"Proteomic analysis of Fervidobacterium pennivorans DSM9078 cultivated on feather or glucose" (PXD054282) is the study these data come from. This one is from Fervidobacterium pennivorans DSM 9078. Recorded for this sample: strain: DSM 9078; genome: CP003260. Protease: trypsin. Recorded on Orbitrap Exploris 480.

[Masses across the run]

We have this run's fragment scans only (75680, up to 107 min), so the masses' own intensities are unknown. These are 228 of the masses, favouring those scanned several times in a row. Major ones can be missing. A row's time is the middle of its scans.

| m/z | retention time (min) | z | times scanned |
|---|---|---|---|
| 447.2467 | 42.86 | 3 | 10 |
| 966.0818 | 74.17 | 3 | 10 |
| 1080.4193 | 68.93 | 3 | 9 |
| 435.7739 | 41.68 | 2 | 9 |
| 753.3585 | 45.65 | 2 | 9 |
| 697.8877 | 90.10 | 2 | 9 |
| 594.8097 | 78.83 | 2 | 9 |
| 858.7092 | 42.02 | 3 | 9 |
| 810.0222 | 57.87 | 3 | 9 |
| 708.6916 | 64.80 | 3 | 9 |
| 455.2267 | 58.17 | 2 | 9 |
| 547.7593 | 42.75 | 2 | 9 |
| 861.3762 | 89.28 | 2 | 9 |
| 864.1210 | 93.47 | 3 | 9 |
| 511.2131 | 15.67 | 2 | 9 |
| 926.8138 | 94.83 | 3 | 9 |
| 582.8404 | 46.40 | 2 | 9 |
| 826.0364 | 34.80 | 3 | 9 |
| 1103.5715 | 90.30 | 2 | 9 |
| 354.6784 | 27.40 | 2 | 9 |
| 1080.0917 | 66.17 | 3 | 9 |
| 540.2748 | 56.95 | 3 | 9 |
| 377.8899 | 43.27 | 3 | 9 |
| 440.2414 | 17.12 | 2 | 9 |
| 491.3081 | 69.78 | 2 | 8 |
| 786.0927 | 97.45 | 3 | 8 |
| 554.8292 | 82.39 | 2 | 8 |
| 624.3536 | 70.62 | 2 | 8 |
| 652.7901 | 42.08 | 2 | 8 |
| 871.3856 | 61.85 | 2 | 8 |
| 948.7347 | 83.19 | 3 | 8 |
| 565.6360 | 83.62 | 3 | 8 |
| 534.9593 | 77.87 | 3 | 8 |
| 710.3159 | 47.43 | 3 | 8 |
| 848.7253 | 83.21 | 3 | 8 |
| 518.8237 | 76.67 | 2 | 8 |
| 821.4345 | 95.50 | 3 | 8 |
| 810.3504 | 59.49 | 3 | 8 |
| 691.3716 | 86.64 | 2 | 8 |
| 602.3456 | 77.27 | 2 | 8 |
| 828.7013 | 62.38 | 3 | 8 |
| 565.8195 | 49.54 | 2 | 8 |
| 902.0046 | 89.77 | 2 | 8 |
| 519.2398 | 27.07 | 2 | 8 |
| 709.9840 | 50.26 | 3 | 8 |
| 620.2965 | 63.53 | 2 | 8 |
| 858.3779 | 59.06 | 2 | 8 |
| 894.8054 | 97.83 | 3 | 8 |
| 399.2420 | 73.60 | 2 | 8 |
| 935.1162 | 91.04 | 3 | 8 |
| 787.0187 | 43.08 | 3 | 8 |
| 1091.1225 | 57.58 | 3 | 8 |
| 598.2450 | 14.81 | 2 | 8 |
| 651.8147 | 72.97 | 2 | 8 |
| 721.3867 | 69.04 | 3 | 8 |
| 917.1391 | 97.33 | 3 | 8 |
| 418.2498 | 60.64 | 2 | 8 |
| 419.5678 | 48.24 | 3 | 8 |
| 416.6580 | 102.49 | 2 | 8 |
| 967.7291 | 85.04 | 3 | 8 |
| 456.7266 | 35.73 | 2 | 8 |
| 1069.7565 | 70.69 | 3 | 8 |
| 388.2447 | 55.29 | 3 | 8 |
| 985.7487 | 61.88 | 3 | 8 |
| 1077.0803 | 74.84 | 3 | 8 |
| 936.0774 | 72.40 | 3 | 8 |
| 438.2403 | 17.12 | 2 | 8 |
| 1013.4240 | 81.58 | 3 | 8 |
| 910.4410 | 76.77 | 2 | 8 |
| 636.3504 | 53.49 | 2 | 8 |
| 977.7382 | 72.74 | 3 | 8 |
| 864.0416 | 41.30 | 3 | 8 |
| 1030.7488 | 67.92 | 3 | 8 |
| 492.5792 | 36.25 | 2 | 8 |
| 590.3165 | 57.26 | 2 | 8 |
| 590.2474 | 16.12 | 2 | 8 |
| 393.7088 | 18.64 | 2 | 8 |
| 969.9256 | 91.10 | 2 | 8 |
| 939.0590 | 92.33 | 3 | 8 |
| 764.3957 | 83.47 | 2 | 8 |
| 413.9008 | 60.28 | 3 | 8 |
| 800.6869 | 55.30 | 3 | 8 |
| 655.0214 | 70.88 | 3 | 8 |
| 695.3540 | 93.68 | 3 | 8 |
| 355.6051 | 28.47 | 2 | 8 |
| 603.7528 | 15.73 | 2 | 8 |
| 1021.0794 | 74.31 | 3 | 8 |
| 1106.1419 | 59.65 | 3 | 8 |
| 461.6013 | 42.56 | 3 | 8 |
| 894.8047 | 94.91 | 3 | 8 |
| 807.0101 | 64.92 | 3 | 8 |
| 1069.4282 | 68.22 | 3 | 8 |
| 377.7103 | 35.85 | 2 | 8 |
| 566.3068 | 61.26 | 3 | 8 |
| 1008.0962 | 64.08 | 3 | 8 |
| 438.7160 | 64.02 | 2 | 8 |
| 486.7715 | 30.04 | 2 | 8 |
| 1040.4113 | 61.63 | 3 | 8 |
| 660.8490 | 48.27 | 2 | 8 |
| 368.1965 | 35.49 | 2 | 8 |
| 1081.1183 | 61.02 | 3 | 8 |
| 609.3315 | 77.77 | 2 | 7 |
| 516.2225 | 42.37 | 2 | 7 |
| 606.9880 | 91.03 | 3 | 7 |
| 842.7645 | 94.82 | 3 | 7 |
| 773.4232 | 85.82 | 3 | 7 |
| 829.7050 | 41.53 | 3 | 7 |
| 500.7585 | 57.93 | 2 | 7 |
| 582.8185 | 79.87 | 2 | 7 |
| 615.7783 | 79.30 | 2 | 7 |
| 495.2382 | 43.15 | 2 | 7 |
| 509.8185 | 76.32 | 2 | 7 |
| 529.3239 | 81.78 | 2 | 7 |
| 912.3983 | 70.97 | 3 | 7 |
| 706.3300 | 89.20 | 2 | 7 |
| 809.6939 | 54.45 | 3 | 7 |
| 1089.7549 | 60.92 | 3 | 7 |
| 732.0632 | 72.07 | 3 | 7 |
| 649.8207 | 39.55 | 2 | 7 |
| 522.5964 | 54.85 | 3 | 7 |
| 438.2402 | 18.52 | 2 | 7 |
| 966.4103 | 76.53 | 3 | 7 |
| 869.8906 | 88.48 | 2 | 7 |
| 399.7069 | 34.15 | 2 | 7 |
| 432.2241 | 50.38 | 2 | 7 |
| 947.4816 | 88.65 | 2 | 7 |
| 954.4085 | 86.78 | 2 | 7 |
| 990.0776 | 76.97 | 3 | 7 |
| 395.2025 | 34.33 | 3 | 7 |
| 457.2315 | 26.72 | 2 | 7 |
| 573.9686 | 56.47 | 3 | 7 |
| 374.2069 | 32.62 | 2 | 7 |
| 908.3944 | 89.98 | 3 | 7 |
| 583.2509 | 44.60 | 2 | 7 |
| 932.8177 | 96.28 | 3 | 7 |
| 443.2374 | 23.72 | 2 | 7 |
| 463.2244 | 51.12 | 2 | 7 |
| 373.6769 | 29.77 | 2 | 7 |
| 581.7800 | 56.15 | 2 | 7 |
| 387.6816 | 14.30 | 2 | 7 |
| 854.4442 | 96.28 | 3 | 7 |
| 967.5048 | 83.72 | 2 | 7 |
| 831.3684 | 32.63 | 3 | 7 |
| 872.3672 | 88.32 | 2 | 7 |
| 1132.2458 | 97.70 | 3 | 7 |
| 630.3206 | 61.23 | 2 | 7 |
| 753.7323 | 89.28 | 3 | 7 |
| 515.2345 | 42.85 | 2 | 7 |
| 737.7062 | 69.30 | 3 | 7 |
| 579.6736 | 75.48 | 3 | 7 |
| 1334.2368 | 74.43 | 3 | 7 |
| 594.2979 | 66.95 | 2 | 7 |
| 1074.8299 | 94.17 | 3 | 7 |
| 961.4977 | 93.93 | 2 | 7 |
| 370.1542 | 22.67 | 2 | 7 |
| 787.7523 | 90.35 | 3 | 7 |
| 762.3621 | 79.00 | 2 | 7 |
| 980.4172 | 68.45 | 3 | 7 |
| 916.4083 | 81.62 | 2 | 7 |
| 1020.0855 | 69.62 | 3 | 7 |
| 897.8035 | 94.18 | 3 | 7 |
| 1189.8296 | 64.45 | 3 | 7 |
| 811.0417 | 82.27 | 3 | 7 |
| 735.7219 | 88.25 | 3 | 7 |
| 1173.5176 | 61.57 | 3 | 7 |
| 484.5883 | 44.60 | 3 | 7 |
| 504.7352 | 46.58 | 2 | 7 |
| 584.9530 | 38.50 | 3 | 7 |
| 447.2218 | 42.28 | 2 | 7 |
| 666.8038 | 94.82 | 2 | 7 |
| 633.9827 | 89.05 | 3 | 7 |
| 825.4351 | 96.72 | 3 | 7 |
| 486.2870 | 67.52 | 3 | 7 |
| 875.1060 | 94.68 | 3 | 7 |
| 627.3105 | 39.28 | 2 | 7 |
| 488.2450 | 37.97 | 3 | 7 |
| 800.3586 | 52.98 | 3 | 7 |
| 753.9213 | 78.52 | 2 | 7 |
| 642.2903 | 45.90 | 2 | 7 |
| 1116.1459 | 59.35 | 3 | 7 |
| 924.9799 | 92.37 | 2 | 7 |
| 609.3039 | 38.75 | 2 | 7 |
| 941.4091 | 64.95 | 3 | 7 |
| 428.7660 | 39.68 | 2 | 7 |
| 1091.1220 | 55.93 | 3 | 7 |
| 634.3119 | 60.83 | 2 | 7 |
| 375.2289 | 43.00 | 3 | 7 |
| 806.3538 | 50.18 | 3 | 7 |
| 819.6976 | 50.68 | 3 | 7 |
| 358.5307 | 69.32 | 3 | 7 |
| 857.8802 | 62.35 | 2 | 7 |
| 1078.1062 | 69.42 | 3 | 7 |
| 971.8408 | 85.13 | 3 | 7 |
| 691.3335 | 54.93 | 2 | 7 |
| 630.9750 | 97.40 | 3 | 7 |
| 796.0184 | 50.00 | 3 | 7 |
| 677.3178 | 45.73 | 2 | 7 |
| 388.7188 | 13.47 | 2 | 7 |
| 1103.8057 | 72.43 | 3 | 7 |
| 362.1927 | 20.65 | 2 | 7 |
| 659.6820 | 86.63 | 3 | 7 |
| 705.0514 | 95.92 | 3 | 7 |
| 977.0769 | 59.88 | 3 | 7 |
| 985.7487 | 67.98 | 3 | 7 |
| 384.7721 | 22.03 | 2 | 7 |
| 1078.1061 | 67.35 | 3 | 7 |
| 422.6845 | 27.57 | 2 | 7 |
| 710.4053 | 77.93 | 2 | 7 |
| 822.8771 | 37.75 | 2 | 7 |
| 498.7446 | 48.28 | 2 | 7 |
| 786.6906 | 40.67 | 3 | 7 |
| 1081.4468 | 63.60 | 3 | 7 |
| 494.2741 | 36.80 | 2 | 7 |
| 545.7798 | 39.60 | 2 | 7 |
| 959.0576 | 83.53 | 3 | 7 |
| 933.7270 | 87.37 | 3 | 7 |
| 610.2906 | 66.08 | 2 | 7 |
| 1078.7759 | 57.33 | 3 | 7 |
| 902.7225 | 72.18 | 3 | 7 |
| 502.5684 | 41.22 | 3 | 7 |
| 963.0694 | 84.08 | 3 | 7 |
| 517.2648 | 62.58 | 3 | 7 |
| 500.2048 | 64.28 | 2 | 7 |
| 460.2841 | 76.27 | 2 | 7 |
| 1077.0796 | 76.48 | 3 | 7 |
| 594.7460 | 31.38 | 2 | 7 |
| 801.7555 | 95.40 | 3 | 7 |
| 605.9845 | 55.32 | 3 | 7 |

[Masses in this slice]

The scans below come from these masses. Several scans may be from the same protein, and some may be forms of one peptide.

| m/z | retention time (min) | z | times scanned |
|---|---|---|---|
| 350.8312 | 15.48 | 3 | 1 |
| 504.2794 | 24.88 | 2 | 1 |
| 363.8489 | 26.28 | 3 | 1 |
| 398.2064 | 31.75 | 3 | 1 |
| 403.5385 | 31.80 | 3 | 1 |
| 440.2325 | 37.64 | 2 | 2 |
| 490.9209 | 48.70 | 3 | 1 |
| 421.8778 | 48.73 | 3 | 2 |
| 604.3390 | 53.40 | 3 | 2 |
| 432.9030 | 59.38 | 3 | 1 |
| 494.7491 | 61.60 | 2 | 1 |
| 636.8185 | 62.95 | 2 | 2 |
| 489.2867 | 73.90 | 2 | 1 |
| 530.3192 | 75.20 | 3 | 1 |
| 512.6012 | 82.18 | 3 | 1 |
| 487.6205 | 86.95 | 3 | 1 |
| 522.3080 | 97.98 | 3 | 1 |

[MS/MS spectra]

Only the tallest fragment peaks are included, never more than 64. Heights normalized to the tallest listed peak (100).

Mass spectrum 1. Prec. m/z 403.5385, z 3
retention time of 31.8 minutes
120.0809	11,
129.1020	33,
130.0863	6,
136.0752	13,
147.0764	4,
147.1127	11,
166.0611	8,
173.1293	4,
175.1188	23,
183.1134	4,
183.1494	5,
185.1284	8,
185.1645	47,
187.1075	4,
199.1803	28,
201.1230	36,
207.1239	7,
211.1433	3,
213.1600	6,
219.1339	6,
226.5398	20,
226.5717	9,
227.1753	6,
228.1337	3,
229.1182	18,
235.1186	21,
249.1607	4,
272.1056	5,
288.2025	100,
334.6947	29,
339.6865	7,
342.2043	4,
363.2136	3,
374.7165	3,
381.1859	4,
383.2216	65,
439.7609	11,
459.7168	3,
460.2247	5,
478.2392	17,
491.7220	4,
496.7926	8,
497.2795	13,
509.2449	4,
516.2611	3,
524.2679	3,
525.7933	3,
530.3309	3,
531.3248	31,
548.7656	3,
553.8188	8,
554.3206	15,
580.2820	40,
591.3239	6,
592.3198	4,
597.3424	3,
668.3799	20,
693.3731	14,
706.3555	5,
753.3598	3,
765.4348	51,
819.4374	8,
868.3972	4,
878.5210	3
Fragment annotation: y1 +K = 147.1127 | y4 +EAM = 478.2392 | y6 +M[Oxidation]K = 753.3598 | y7 +D = 868.3972 | y8²⁺ +N = 491.7220 | b2 +IL = 227.1753 | y1-H2O = 129.1020 | y1-NH3 = 130.0863 | y4-H2O = 460.2247 | a2 = 199.1803
Proposed peptides:
* ILNDM[Oxidation]KEAMK	90%
Apparently also in the isolation window: VLDLPHKDLR, charge 3, m/z 402.57; its peaks: y1 = 175.1188 | b2 = 213.1600 | y2 = 288.2025 | y4 = 531.3248 | y5 = 668.3799 | y6 = 765.4348 | y7 = 878.5210

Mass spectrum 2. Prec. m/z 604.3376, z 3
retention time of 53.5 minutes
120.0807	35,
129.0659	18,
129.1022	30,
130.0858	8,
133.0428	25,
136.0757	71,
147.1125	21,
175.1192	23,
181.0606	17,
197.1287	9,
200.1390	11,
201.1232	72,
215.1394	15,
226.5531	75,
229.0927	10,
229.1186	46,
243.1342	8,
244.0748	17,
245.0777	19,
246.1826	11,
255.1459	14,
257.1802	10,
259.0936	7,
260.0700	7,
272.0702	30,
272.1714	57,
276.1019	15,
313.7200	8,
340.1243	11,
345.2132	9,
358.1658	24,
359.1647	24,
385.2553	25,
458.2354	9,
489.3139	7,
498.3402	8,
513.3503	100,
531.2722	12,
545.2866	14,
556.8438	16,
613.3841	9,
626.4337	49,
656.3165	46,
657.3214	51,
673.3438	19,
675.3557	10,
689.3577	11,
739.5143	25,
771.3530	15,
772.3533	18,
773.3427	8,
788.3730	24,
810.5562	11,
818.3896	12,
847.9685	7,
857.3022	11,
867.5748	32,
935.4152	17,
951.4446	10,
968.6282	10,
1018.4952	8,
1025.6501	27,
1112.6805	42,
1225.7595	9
Fragment annotation: y1 +K = 147.1125 | y4 +PIR = 513.3503 | y4²⁺ = 257.1802 | y5 +L = 626.4337 | y5²⁺ = 313.7200 | y6 +I = 739.5143 | y7 +A = 810.5562 | y8 +G = 867.5748 | y9 +T = 968.6282 | y10 +G = 1025.6501 | y11 +S = 1112.6805 | y11²⁺ = 556.8438 | y12 +L = 1225.7595 | y12²⁺ = 613.3841 | b2 +VE = 229.1186 | b3 +E = 358.1658 | y1-H2O = 129.1022 | y1-NH3 = 130.0858 | y3-NH3²⁺ = 200.1390 | y16-NH3²⁺ = 847.9685 | a2 = 201.1232
Proposed peptides:
* VEENNLSGTGAILPIRK	99%

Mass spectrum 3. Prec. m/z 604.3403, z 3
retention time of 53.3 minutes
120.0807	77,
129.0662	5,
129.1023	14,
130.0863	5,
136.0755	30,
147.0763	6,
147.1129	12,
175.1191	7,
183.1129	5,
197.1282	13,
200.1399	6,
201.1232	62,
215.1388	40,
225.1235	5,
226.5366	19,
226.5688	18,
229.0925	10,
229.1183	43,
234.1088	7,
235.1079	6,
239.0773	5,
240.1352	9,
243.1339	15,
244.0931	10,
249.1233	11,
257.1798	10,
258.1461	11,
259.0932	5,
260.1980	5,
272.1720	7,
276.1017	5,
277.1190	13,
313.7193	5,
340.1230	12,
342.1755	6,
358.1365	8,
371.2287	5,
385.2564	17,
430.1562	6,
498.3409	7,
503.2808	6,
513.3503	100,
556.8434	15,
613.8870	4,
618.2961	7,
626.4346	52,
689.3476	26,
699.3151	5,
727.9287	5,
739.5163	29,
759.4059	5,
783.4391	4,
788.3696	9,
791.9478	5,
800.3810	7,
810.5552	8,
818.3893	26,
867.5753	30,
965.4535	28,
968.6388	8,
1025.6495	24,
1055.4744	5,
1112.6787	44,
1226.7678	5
Same precursor as scan 2 and at about the same time. Shared peaks include scan 2's y5, y5²⁺, y6, y7, y8, y10, y11 and y11²⁺.
Fragment annotation: y1 +K = 147.1129 | y4 +PIR = 513.3503 | y4²⁺ = 257.1798 | y5 +L = 626.4346 | y5²⁺ = 313.7193 | y6 +I = 739.5163 | y7 +A = 810.5552 | y8 +G = 867.5753 | y10 +GT = 1025.6495 | y11 +S = 1112.6787 | y11²⁺ = 556.8434 | y15²⁺ = 791.9478 | b2 +VE = 229.1183 | y1-H2O = 129.1023 | y1-NH3 = 130.0863 | y3-NH3²⁺ = 200.1399 | y15-NH3²⁺ = 783.4391 | a2 = 201.1232 | internal GA = 129.0662 | internal NN = 229.0925 | internal LSG-H2O = 240.1352 | internal EN = 244.0931 | internal LSG = 258.1461 | internal EE = 259.0932 | internal ENN-H2O = 340.1230 | internal NNL = 342.1755 | internal ENN = 358.1365
Proposed peptides:
* VEENNLSGTGAILPIRK	99%

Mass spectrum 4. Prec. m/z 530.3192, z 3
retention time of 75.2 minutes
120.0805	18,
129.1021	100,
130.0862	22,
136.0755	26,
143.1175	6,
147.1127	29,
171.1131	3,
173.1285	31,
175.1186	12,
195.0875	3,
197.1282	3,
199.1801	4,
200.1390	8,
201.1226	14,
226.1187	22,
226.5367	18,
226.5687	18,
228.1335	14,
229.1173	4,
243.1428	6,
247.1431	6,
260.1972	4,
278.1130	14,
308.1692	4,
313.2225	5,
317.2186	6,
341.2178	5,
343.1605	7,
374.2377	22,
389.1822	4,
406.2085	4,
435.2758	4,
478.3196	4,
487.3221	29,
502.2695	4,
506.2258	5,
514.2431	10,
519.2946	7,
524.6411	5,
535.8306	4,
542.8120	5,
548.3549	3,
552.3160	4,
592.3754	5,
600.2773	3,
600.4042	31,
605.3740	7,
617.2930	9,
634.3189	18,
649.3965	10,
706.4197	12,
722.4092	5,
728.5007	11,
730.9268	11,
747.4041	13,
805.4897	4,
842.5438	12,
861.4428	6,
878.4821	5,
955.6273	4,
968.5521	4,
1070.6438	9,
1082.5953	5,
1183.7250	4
Fragment annotation: y1 +K = 147.1127 | y2 +L = 260.1972 | y3 +G = 317.2186 | y4 +G = 374.2377 | y5 +L = 487.3221 | y6 +L = 600.4042 | y7 +K = 728.5007 | y8 +N = 842.5438 | y9 +I = 955.6273 | y9²⁺ = 478.3196 | y10 +D = 1070.6438 | y10²⁺ = 535.8306 | y11 +L = 1183.7250 | y11²⁺ = 592.3754 | y12²⁺ +N = 649.3965 | y13²⁺ +Y = 730.9268 | b3 +KYN = 406.2085 | b4 +L = 519.2946 | b5 +D = 634.3189 | b6 +I = 747.4041 | b7 +N = 861.4428 | y1-H2O = 129.1021 | y1-NH3 = 130.0862 | y13-NH3²⁺ = 722.4092 | b3-NH3 = 389.1822 | b4-NH3 = 502.2695 | b5-NH3 = 617.2930 | b9-H2O²⁺ = 542.8120 | precursor-NH3³⁺ = 524.6411 | internal LG-CO = 143.1175 | internal LG = 171.1131 | internal NL-CO = 200.1390 | internal LD-CO = 201.1226 | internal NL = 228.1335 | internal LD = 229.1173 | internal NK = 243.1428 | internal YN = 278.1130 | internal LLGG = 341.2178 | internal NLD = 343.1605 | internal YNLD = 506.2258 | imm. Y = 136.0755
Proposed peptides:
* KYNLDINKLLGGLK	99%

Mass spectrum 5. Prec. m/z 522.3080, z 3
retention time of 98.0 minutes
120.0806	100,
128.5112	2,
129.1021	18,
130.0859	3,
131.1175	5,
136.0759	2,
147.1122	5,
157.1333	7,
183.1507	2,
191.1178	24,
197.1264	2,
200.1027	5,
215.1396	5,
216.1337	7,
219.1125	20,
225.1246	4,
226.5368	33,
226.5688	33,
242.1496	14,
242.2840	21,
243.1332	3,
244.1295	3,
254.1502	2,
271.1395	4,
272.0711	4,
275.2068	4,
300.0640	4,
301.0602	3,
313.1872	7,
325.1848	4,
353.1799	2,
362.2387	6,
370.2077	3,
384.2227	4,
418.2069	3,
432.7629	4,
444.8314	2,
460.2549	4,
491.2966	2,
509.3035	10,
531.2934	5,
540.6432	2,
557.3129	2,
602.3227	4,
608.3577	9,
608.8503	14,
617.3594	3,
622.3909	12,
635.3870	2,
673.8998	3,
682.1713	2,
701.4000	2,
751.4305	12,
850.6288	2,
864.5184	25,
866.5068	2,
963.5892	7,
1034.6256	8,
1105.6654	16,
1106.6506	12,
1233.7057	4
Fragment annotation: y1 +K = 147.1122 | y2 +K = 275.2068 | y3 +S = 362.2387 | y4 +F = 509.3035 | y5 +L = 622.3909 | y6 +E = 751.4305 | y7 +L = 864.5184 | y7²⁺ = 432.7629 | y8 +V = 963.5892 | y9 +A = 1034.6256 | y10 +A = 1105.6654 | y11 +Q = 1233.7057 | y11²⁺ = 617.3594 | y12²⁺ +I = 673.8998 | b2 +FA = 219.1125 | b4 +IQ = 460.2549 | b5 +A = 531.2934 | b6 +A = 602.3227 | b7 +V = 701.4000 | y1-H2O = 129.1021 | y1-NH3 = 130.0859 | y4-H2O = 491.2966 | y11-H2O²⁺ = 608.3577 | y11-NH3²⁺ = 608.8503 | a2 = 191.1178 | internal QA = 200.1027 | internal LE-CO = 215.1396 | internal SK = 216.1337 | internal LE-H2O = 225.1246 | internal IQ = 242.1496 | internal LE = 243.1332 | internal QAA = 271.1395 | internal AIQ = 313.1872 | internal QAAV = 370.2077 | internal AIQA = 384.2227 | imm. F = 120.0806
Proposed peptides:
* FAIQAAVLELFSKK	99%

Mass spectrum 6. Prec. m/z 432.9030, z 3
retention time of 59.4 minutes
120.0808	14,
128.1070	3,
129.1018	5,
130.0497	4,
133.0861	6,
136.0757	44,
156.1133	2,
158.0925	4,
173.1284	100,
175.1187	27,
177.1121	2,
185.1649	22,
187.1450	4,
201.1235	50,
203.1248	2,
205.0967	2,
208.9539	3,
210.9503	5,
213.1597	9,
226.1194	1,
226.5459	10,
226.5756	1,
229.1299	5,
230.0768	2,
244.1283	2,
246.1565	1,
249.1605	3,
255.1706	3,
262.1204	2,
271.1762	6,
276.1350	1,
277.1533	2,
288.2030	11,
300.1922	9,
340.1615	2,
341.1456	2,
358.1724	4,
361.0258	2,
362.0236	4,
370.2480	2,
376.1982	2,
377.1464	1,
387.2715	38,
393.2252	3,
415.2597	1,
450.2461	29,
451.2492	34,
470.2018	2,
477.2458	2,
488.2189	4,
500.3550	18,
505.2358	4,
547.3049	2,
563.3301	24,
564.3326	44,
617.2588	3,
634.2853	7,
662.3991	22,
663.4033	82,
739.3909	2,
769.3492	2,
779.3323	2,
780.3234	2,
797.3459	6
Fragment annotation: y1 +R = 175.1187 | y2 +L = 288.2030 | y3 +V = 387.2715 | y4 +I = 500.3550 | b2 +KD = 244.1283 | b3 +N = 358.1724 | b4 +F = 505.2358 | b5 +E = 634.2853 | b6 +Y = 797.3459 | y1-NH3 = 158.0925 | y2-NH3 = 271.1762 | y3-NH3 = 370.2480 | b2-H2O = 226.1194 | b3-H2O = 340.1615 | b3-NH3 = 341.1456 | b4-NH3 = 488.2189 | b5-NH3 = 617.2588 | b6-H2O = 779.3323 | b6-NH3 = 780.3234 | a4 = 477.2458 | a6 = 769.3492 | internal DNF = 377.1464 | imm. F = 120.0808 | imm. Y = 136.0757
Proposed peptides:
* KDNFEYIVLR	99%
Apparently also in the isolation window: SIVIGFAR, charge 2, m/z 431.76; its peaks: b2 = 201.1235 | y2 = 246.1565 | b3 = 300.1922 | y3 = 393.2252 | y4 = 450.2461 | y5 = 563.3301 | y6 = 662.3991

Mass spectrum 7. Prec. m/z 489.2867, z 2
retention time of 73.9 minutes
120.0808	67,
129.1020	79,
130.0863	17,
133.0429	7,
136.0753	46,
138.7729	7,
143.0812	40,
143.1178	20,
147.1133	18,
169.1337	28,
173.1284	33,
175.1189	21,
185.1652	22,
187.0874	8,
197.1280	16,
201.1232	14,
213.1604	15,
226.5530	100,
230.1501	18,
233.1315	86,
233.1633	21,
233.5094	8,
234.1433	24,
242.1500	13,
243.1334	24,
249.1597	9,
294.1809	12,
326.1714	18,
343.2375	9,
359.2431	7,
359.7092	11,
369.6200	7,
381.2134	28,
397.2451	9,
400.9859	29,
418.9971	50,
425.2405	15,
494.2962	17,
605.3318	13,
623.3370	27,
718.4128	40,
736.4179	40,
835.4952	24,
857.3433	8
Fragment annotation: y1 +K = 147.1133 | y2 +S = 234.1433 | y3 +F = 381.2134 | y4 +L = 494.2962 | y5 +E = 623.3370 | y6 +L = 736.4179 | y7 +V = 835.4952 | b2 +AA = 143.0812 | b3 +V = 242.1500 | y1-H2O = 129.1020 | y1-NH3 = 130.0863 | y5-H2O = 605.3318 | y6-H2O = 718.4128 | y6-H2O²⁺ = 359.7092 | imm. F = 120.0808
Proposed peptides:
* AAVLELFSK	99%

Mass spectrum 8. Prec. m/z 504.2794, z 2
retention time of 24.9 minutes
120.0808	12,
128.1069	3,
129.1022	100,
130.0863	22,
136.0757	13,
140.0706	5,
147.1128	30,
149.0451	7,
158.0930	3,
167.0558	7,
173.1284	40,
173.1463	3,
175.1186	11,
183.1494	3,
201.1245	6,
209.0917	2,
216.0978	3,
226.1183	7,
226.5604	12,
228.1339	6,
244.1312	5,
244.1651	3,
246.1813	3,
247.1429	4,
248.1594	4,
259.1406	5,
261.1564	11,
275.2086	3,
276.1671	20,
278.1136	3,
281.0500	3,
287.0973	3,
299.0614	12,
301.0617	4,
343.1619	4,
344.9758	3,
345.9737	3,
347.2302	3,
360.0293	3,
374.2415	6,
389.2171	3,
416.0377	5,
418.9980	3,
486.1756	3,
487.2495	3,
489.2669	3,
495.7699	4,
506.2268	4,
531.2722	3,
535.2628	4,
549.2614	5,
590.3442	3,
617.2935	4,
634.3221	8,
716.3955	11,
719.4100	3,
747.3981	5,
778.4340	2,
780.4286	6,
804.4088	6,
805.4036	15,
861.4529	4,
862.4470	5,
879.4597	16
Compared with scan 4, this peptide measures about 581.39 Da lighter. Shared peaks include that scan's b5, b6, b7 and y1. Moved by the same mass: scan 4's y8 to 261.1564 (y2 here), y9 to 374.2415 (y3 here).
Fragment annotation: y1 +K = 147.1128 | y2 +N = 261.1564 | y3 +I = 374.2415 | y4 +D = 489.2669 | y6 +NL = 716.3955 | y7 +Y = 879.4597 | b5 = 634.3221 | b6 +I = 747.3981 | b7 +N = 861.4529 | y1-H2O = 129.1022 | y1-NH3 = 130.0863 | y2-NH3 = 244.1312 | b5-NH3 = 617.2935 | a6 = 719.4100 | precursor-NH3²⁺ = 495.7699 | internal NLD = 343.1619 | internal YNLD = 506.2268 | imm. Y = 136.0757
Proposed peptides:
* KYNLDINK	99%

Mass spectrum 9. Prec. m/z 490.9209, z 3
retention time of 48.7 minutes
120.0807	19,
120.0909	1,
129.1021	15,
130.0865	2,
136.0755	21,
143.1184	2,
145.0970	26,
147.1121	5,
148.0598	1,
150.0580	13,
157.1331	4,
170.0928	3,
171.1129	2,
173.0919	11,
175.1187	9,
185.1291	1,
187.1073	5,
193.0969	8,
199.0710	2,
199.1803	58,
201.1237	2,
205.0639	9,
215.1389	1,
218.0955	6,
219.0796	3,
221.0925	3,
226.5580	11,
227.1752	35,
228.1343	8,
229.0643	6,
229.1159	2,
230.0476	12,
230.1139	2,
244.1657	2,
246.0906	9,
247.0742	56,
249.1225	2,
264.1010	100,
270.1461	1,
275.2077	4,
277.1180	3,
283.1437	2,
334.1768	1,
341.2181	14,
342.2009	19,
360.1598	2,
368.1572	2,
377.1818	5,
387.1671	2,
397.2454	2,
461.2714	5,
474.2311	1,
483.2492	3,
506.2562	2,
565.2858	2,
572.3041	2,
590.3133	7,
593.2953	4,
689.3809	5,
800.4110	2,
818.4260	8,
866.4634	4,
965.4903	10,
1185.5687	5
Fragment annotation: y1 +K = 147.1121 | y2 +K = 275.2077 | y4 +GE = 461.2714 | y5 +E = 590.3133 | y6 +V = 689.3809 | y7 +E = 818.4260 | y8 +F = 965.4903 | y8²⁺ = 483.2492 | y10 +GY = 1185.5687 | y10²⁺ = 593.2953 | b2 +TA = 173.0919 | b5 +IGY = 506.2562 | y1-H2O = 129.1021 | y1-NH3 = 130.0865 | y5-H2O = 572.3041 | y7-H2O = 800.4110 | a2 = 145.0970 | internal IGY = 334.1768 | internal GYF = 368.1572 | imm. F = 120.0807 | imm. Y = 136.0755
Proposed peptides:
* TAIGYFEVEGEKK	99%

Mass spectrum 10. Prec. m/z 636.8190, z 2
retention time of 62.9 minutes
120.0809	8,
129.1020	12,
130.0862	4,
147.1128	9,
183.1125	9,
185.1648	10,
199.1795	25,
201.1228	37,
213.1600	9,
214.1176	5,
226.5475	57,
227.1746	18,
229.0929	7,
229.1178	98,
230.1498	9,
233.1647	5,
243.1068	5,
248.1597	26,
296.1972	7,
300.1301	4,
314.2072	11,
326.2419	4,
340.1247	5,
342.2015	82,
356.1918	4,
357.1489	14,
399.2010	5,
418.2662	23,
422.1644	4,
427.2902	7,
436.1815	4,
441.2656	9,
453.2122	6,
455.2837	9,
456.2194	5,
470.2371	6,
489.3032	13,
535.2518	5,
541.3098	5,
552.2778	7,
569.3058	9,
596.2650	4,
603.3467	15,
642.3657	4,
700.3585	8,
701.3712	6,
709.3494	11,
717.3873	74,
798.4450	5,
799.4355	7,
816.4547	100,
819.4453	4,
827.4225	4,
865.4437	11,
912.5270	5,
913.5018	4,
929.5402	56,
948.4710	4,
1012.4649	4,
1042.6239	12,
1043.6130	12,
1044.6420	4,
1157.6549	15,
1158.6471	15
Fragment annotation: y4 = 596.2650 | y5 +I = 709.3494 | y7 +GV = 865.4437 | y8 +M[Oxidation] = 1012.4649 | a2 = 233.1647 | imm. F = 120.0809
Proposed peptides:
* IFM[Oxidation]GVIEEYR	90%
Apparently also in the isolation window: IDILVNNAGITK, charge 2, m/z 635.87; its peaks: y1 = 147.1128 | b2 = 229.1178 | y2 = 248.1597 | b3 = 342.2015 | y4 = 418.2662 | b4 = 455.2837 | y5 = 489.3032 | y6 = 603.3467 | y7 = 717.3873 | y8 = 816.4547 | y9 = 929.5402 | y10 = 1042.6239 | y11 = 1157.6549

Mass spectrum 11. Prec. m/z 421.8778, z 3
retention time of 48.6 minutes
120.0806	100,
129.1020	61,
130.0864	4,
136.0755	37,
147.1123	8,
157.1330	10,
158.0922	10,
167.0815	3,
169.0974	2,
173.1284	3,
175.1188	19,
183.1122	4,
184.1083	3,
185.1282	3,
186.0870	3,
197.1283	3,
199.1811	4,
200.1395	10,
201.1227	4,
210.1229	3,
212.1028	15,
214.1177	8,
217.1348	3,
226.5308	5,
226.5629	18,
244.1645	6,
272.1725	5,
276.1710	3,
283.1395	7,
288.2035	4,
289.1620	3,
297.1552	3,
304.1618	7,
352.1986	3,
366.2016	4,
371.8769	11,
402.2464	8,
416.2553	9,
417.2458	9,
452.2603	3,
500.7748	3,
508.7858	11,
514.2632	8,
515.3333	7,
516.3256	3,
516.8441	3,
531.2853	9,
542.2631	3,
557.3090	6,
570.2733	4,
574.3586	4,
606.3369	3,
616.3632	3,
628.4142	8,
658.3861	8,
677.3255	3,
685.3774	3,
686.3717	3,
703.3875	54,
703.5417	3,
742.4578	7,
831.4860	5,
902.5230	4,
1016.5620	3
Fragment annotation: y1 +R = 175.1188 | y2 +E = 304.1618 | y3 +L = 417.2458 | y4 +N = 531.2853 | b3²⁺ +M[Oxidation]KF = 212.1028 | b4 +F = 570.2733 | y1-NH3 = 158.0922 | y4-NH3 = 514.2632 | y5-NH3 = 677.3255 | imm. F = 120.0806 | imm. Y = 136.0755
Proposed peptides:
* M[Oxidation]KFFYNLER	99%

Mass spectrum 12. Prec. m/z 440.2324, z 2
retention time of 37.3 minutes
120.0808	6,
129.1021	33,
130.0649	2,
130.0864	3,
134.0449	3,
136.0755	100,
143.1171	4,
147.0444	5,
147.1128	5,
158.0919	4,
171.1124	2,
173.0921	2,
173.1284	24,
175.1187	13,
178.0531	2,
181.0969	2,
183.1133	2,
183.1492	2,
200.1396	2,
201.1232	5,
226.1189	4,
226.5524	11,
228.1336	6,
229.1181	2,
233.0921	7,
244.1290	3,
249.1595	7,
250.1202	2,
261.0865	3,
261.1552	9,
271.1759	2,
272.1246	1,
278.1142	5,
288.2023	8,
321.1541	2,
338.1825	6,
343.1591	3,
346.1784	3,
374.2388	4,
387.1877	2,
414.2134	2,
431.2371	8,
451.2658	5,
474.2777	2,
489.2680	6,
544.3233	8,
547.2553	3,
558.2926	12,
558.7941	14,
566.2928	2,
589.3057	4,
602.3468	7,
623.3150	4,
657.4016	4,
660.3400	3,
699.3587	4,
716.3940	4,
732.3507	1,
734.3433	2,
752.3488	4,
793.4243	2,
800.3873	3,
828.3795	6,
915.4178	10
Compared with scan 8, this peptide measures about 128.09 Da lighter. The peaks in common include that scan's y1, y2, y3, y4 and y6.
Fragment annotation: y1 +K = 147.1128 | y2 +N = 261.1552 | y3 +I = 374.2388 | y4 +D = 489.2680 | y5 +L = 602.3468 | y6 +N = 716.3940 | b2 +YN = 278.1142 | y1-H2O = 129.1021 | y1-NH3 = 130.0864 | y2-NH3 = 244.1290 | y6-NH3 = 699.3587 | b2-NH3 = 261.0865 | a2 = 250.1202 | internal NLD = 343.1591 | imm. Y = 136.0755
Proposed peptides:
* YNLDINK	99%

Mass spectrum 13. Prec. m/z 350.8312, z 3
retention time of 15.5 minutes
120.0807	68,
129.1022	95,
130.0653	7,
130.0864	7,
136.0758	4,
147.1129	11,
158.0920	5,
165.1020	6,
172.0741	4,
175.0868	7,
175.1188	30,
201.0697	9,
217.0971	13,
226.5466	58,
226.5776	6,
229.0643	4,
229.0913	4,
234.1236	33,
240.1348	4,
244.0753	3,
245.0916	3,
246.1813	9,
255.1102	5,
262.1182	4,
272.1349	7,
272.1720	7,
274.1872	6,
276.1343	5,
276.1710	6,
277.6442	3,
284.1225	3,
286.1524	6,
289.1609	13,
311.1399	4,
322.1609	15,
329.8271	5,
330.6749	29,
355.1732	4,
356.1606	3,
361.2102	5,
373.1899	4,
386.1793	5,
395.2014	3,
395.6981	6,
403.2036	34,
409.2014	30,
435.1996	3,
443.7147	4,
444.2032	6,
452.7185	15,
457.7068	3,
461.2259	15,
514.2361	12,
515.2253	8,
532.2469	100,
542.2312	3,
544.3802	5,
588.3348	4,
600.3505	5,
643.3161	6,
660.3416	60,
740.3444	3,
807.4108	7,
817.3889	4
Fragment annotation: none
Proposed peptides: not identified

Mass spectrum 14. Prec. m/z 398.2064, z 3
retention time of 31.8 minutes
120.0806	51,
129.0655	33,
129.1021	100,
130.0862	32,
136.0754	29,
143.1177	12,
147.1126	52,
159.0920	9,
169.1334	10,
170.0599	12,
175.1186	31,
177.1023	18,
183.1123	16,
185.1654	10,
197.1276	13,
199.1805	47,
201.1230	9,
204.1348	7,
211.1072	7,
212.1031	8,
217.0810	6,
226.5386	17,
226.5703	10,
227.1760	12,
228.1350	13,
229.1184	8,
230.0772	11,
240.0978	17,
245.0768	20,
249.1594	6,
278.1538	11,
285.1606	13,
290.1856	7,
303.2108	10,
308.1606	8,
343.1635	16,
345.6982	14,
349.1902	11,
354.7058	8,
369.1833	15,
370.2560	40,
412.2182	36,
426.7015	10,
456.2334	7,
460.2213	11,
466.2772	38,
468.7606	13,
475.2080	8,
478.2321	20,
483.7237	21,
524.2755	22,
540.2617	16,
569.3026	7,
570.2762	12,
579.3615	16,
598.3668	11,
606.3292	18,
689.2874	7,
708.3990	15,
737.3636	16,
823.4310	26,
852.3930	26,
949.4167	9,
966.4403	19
Against scan 1, the neutral mass is about 16.00 Da lighter. The peaks in common include scan 1's b2, y1 and y4. Moved by the same mass, divided by the ion's charge: that scan's y6 to 737.3636, y7 to 852.3930, y8²⁺ to 483.7237.
Fragment annotation: y1 +K = 147.1126 | y2 +M = 278.1538 | y3 +A = 349.1902 | y4 +E = 478.2321 | y5 +K = 606.3292 | y6 +M = 737.3636 | y6²⁺ = 369.1833 | y7 +D = 852.3930 | y7²⁺ = 426.7015 | y8 +N = 966.4403 | y8²⁺ = 483.7237 | y9²⁺ +L = 540.2617 | b2 +IL = 227.1760 | y1-H2O = 129.1021 | y1-NH3 = 130.0862 | y4-H2O = 460.2213 | y8-NH3 = 949.4167 | y8-NH3²⁺ = 475.2080 | a2 = 199.1805 | internal LND = 343.1635
Proposed peptides:
* ILNDMKEAMK	99%
Apparently also in the isolation window: EQIDEIYKR, charge 3, m/z 398.54; its peaks: y1 = 175.1186 | y3 = 466.2772 | y4 = 579.3615 | y5 = 708.3990 | y6 = 823.4310

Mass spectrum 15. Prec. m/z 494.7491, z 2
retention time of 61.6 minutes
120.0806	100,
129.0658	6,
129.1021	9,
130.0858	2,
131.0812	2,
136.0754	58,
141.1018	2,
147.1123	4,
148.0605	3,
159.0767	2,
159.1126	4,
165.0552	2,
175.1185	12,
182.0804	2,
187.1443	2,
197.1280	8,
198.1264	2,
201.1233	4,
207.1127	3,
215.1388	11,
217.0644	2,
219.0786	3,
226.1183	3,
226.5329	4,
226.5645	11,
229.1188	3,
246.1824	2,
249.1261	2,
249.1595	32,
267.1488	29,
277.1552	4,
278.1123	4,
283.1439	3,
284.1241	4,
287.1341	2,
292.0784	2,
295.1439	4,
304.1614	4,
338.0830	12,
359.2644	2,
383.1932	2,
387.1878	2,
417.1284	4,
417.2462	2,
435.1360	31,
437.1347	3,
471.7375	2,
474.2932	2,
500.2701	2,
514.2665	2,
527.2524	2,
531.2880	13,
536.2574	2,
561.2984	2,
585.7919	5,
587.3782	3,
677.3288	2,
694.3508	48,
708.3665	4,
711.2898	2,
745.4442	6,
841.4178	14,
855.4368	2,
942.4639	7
Relative to scan 11, this peptide measures about 275.13 Da lighter. Shared peaks include scan 11's y1, y2, y3 and y4. Moved by the same mass: scan 11's b4 to 295.1439 (b2 here).
Fragment annotation: y1 +R = 175.1185 | y2 +E = 304.1614 | y3 +L = 417.2462 | y4 +N = 531.2880 | y5 +Y = 694.3508 | y6 +F = 841.4178 | b2 +FF = 295.1439 | y2-NH3 = 287.1341 | y4-NH3 = 514.2665 | y5-NH3 = 677.3288 | a2 = 267.1488 | internal YN = 278.1123 | imm. F = 120.0806 | imm. Y = 136.0754
Proposed peptides:
* FFYNLER	99%
Apparently also in the isolation window: EIGTLDLVK, charge 2, m/z 494.29; its peaks: y1 = 147.1123 | y2 = 246.1824 | y3 = 359.2644 | y4 = 474.2932 | y5 = 587.3782 | y7 = 745.4442

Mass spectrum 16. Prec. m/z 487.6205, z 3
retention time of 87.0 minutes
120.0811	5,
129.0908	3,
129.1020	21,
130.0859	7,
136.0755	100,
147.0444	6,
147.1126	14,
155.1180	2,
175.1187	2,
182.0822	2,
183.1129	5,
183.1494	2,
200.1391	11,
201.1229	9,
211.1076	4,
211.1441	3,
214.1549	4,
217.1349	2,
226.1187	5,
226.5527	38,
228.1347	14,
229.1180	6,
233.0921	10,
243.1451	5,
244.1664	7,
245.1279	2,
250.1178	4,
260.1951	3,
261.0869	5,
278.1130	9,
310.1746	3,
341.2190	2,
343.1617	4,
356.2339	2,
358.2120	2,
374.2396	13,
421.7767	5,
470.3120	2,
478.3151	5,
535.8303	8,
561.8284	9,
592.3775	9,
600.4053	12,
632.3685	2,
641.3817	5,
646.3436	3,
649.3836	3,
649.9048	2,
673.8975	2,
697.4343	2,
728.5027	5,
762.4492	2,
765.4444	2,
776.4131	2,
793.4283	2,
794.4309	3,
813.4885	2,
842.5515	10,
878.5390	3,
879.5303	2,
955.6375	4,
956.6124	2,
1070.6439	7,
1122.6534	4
Compared with scan 4, the neutral mass is about 128.10 Da lighter. The peaks in common include scan 4's y7, y8, y9, y9²⁺, y10, y10²⁺, y11²⁺ and y12²⁺. Shifted by that mass: that scan's b3 to 278.1130 (b2 here).
Fragment annotation: y1 +K = 147.1126 | y2 +L = 260.1951 | y4 +GG = 374.2396 | y5²⁺ +L = 244.1664 | y6 +L = 600.4053 | y7 +K = 728.5027 | y8 +N = 842.5515 | y8²⁺ = 421.7767 | y9 +I = 955.6375 | y9²⁺ = 478.3151 | y10 +D = 1070.6439 | y10²⁺ = 535.8303 | y11²⁺ +L = 592.3775 | y12²⁺ +N = 649.3836 | b2 +YN = 278.1130 | y1-H2O = 129.1020 | y1-NH3 = 130.0859 | b2-NH3 = 261.0869 | a2 = 250.1178 | internal NL-CO = 200.1391 | internal LD-CO = 201.1229 | internal NL = 228.1347 | internal LD = 229.1180 | internal NK = 243.1451 | internal LLGG = 341.2190 | internal NLD = 343.1617 | imm. Y = 136.0755
Proposed peptides:
* YNLDINKLLGGLK	99%

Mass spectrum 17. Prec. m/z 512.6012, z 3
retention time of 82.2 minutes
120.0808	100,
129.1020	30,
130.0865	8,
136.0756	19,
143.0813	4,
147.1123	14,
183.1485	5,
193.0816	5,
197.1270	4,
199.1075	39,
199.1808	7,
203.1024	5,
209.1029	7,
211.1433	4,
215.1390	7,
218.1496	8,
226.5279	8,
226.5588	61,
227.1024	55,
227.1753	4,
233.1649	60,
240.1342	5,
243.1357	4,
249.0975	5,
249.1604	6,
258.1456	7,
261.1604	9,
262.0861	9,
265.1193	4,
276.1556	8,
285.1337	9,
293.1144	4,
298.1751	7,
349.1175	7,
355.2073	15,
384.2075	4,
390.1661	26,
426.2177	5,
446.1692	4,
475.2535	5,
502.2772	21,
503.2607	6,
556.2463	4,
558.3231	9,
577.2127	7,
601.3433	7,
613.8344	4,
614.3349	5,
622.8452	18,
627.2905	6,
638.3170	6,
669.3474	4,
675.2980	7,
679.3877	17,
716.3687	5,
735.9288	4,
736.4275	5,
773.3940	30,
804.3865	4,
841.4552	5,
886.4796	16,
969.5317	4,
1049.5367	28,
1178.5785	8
Fragment annotation: y1 +K = 147.1123 | y2 +A = 218.1496 | y3 +H = 355.2073 | y4 +F = 502.2772 | y5 +V = 601.3433 | y6 +D = 716.3687 | y7 +G = 773.3940 | y8 +L = 886.4796 | y9 +Y = 1049.5367 | y10 +E = 1178.5785 | y11²⁺ +P = 638.3170 | b2 +LF = 261.1604 | y1-H2O = 129.1020 | y1-NH3 = 130.0865 | a2 = 233.1649 | internal PE-CO = 199.1075 | internal HA = 209.1029 | internal PE = 227.1024 | internal EY-CO = 265.1193 | internal FH = 285.1337 | internal EY = 293.1144 | internal PEY = 390.1661 | internal PEYLGD = 675.2980 | imm. F = 120.0808 | imm. Y = 136.0756
Proposed peptides:
* LFPEYLGDVFHAK	99%

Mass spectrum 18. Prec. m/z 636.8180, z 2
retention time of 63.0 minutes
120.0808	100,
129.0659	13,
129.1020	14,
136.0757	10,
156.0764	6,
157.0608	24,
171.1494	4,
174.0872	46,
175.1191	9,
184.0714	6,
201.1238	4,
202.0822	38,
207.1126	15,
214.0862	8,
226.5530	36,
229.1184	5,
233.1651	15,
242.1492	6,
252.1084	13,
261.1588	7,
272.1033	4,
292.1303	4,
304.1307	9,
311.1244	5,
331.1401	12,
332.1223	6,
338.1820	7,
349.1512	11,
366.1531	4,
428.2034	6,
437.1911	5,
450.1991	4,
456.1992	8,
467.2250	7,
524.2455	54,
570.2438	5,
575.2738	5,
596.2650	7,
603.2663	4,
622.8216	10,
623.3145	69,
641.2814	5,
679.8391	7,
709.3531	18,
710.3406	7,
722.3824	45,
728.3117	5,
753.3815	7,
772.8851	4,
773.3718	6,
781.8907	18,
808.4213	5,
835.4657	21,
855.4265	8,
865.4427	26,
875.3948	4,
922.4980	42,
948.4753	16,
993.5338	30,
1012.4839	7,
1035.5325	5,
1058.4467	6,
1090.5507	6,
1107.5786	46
Same precursor as scan 10 and at about the same time. Shared peaks include that scan's y4, y5, y7 and y8.
Fragment annotation: y1 +R = 175.1191 | y2 +Y = 338.1820 | y3 +E = 467.2250 | y4 +E = 596.2650 | y5 +I = 709.3531 | y6 +V = 808.4213 | y7 +G = 865.4427 | y8 +M[Oxidation] = 1012.4839 | b2 +IF = 261.1588 | y3-NH3 = 450.1991 | y8-CH4SO = 948.4753 | a2 = 233.1651 | internal M[Oxidation]GV = 304.1307 | imm. F = 120.0808 | imm. Y = 136.0757
Proposed peptides:
* IFM[Oxidation]GVIEEYR	99%
Apparently also in the isolation window: NSFGFGGHNASLVVGRYE, charge 3, m/z 637.64; its peaks: b2 = 202.0822 | y2 = 311.1244 | b3 = 349.1512 | y4 = 524.2455 | y5 = 623.3145 | y6 = 722.3824 | y7 = 835.4657 | y8 = 922.4980 | y9 = 993.5338 | y10 = 1107.5786

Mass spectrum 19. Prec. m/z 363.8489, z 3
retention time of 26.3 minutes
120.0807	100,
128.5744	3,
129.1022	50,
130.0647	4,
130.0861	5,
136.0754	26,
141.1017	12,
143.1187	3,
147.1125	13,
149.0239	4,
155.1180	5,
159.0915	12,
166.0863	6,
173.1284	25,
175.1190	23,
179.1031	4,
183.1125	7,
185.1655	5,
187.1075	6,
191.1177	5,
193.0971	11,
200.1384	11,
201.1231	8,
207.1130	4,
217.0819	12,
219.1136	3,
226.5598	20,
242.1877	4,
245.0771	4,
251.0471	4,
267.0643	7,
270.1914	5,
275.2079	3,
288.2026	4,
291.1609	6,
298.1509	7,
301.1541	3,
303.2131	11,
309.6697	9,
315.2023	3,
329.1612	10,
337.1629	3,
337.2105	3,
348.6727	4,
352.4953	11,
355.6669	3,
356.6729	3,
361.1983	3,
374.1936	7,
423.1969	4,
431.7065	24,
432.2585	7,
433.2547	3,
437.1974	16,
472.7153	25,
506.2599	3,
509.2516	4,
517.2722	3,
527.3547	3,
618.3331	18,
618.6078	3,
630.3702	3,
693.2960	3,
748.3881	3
Fragment annotation: y1 +R = 175.1190 | y2 +K = 303.2131 | y3 +E = 432.2585 | y4 +W = 618.3331 | y4²⁺ = 309.6697 | y5²⁺ +E = 374.1936 | y6²⁺ +D = 431.7065 | y4-NH3²⁺ = 301.1541 | y6-NH3²⁺ = 423.1969 | a2 = 200.1384 | imm. W = 159.0915
Proposed peptides:
* NIDEWEKR	99%

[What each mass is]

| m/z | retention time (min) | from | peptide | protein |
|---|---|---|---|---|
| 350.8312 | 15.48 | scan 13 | no label | - |
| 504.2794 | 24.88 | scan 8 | KYNLDINK | Uncharacterized protein (H9UCJ9) |
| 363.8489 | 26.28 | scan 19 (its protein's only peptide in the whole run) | NIDEWEKR | cobS (rests on one peptide) |
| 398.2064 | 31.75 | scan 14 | ILNDMKEAMK | GatB/YqeY domain-containing protein (H9UC58) |
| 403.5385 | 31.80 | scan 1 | ILNDM[Oxidation]KEAMK | GatB/YqeY domain-containing protein (H9UC58) |
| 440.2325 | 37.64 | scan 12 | YNLDINK | Uncharacterized protein (H9UCJ9) |
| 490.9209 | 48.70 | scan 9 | TAIGYFEVEGEKK | GatB/YqeY domain-containing protein (H9UC58) |
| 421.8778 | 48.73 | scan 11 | M[Oxidation]KFFYNLER | Uncharacterized protein (H9UCJ9) |
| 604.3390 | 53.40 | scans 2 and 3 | VEENNLSGTGAILPIRK | Uncharacterized protein (H9UCJ9) |
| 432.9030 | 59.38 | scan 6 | KDNFEYIVLR | Uncharacterized protein (H9UCJ9) |
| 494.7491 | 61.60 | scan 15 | FFYNLER | Uncharacterized protein (H9UCJ9) |
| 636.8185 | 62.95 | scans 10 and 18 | IFM[Oxidation]GVIEEYR | Uncharacterized protein (H9UCJ9) |
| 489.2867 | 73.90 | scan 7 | AAVLELFSK | Uncharacterized protein (H9UCJ9) |
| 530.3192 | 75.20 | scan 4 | KYNLDINKLLGGLK | Uncharacterized protein (H9UCJ9) |
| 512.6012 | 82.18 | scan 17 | LFPEYLGDVFHAK | Uncharacterized protein (H9UCJ9) |
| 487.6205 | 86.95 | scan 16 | YNLDINKLLGGLK | Uncharacterized protein (H9UCJ9) |
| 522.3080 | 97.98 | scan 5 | FAIQAAVLELFSKK | Uncharacterized protein (H9UCJ9) |

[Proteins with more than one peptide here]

- Scans 1, 9 and 14: 2 peptides of GatB/YqeY domain-containing protein (Ferpe_0992, H9UC58). These scans cover residues 7-16 and 31-43 of its 147 residues.
- Scans 2, 3, 4, 5, 6, 7, 8, 10, 11, 12, 15, 16, 17 and 18: 12 peptides of Uncharacterized protein (Ferpe_1141, H9UCJ9). These scans cover residues 1-36, 43-52, 82-108 and 119-131 of its 177 residues.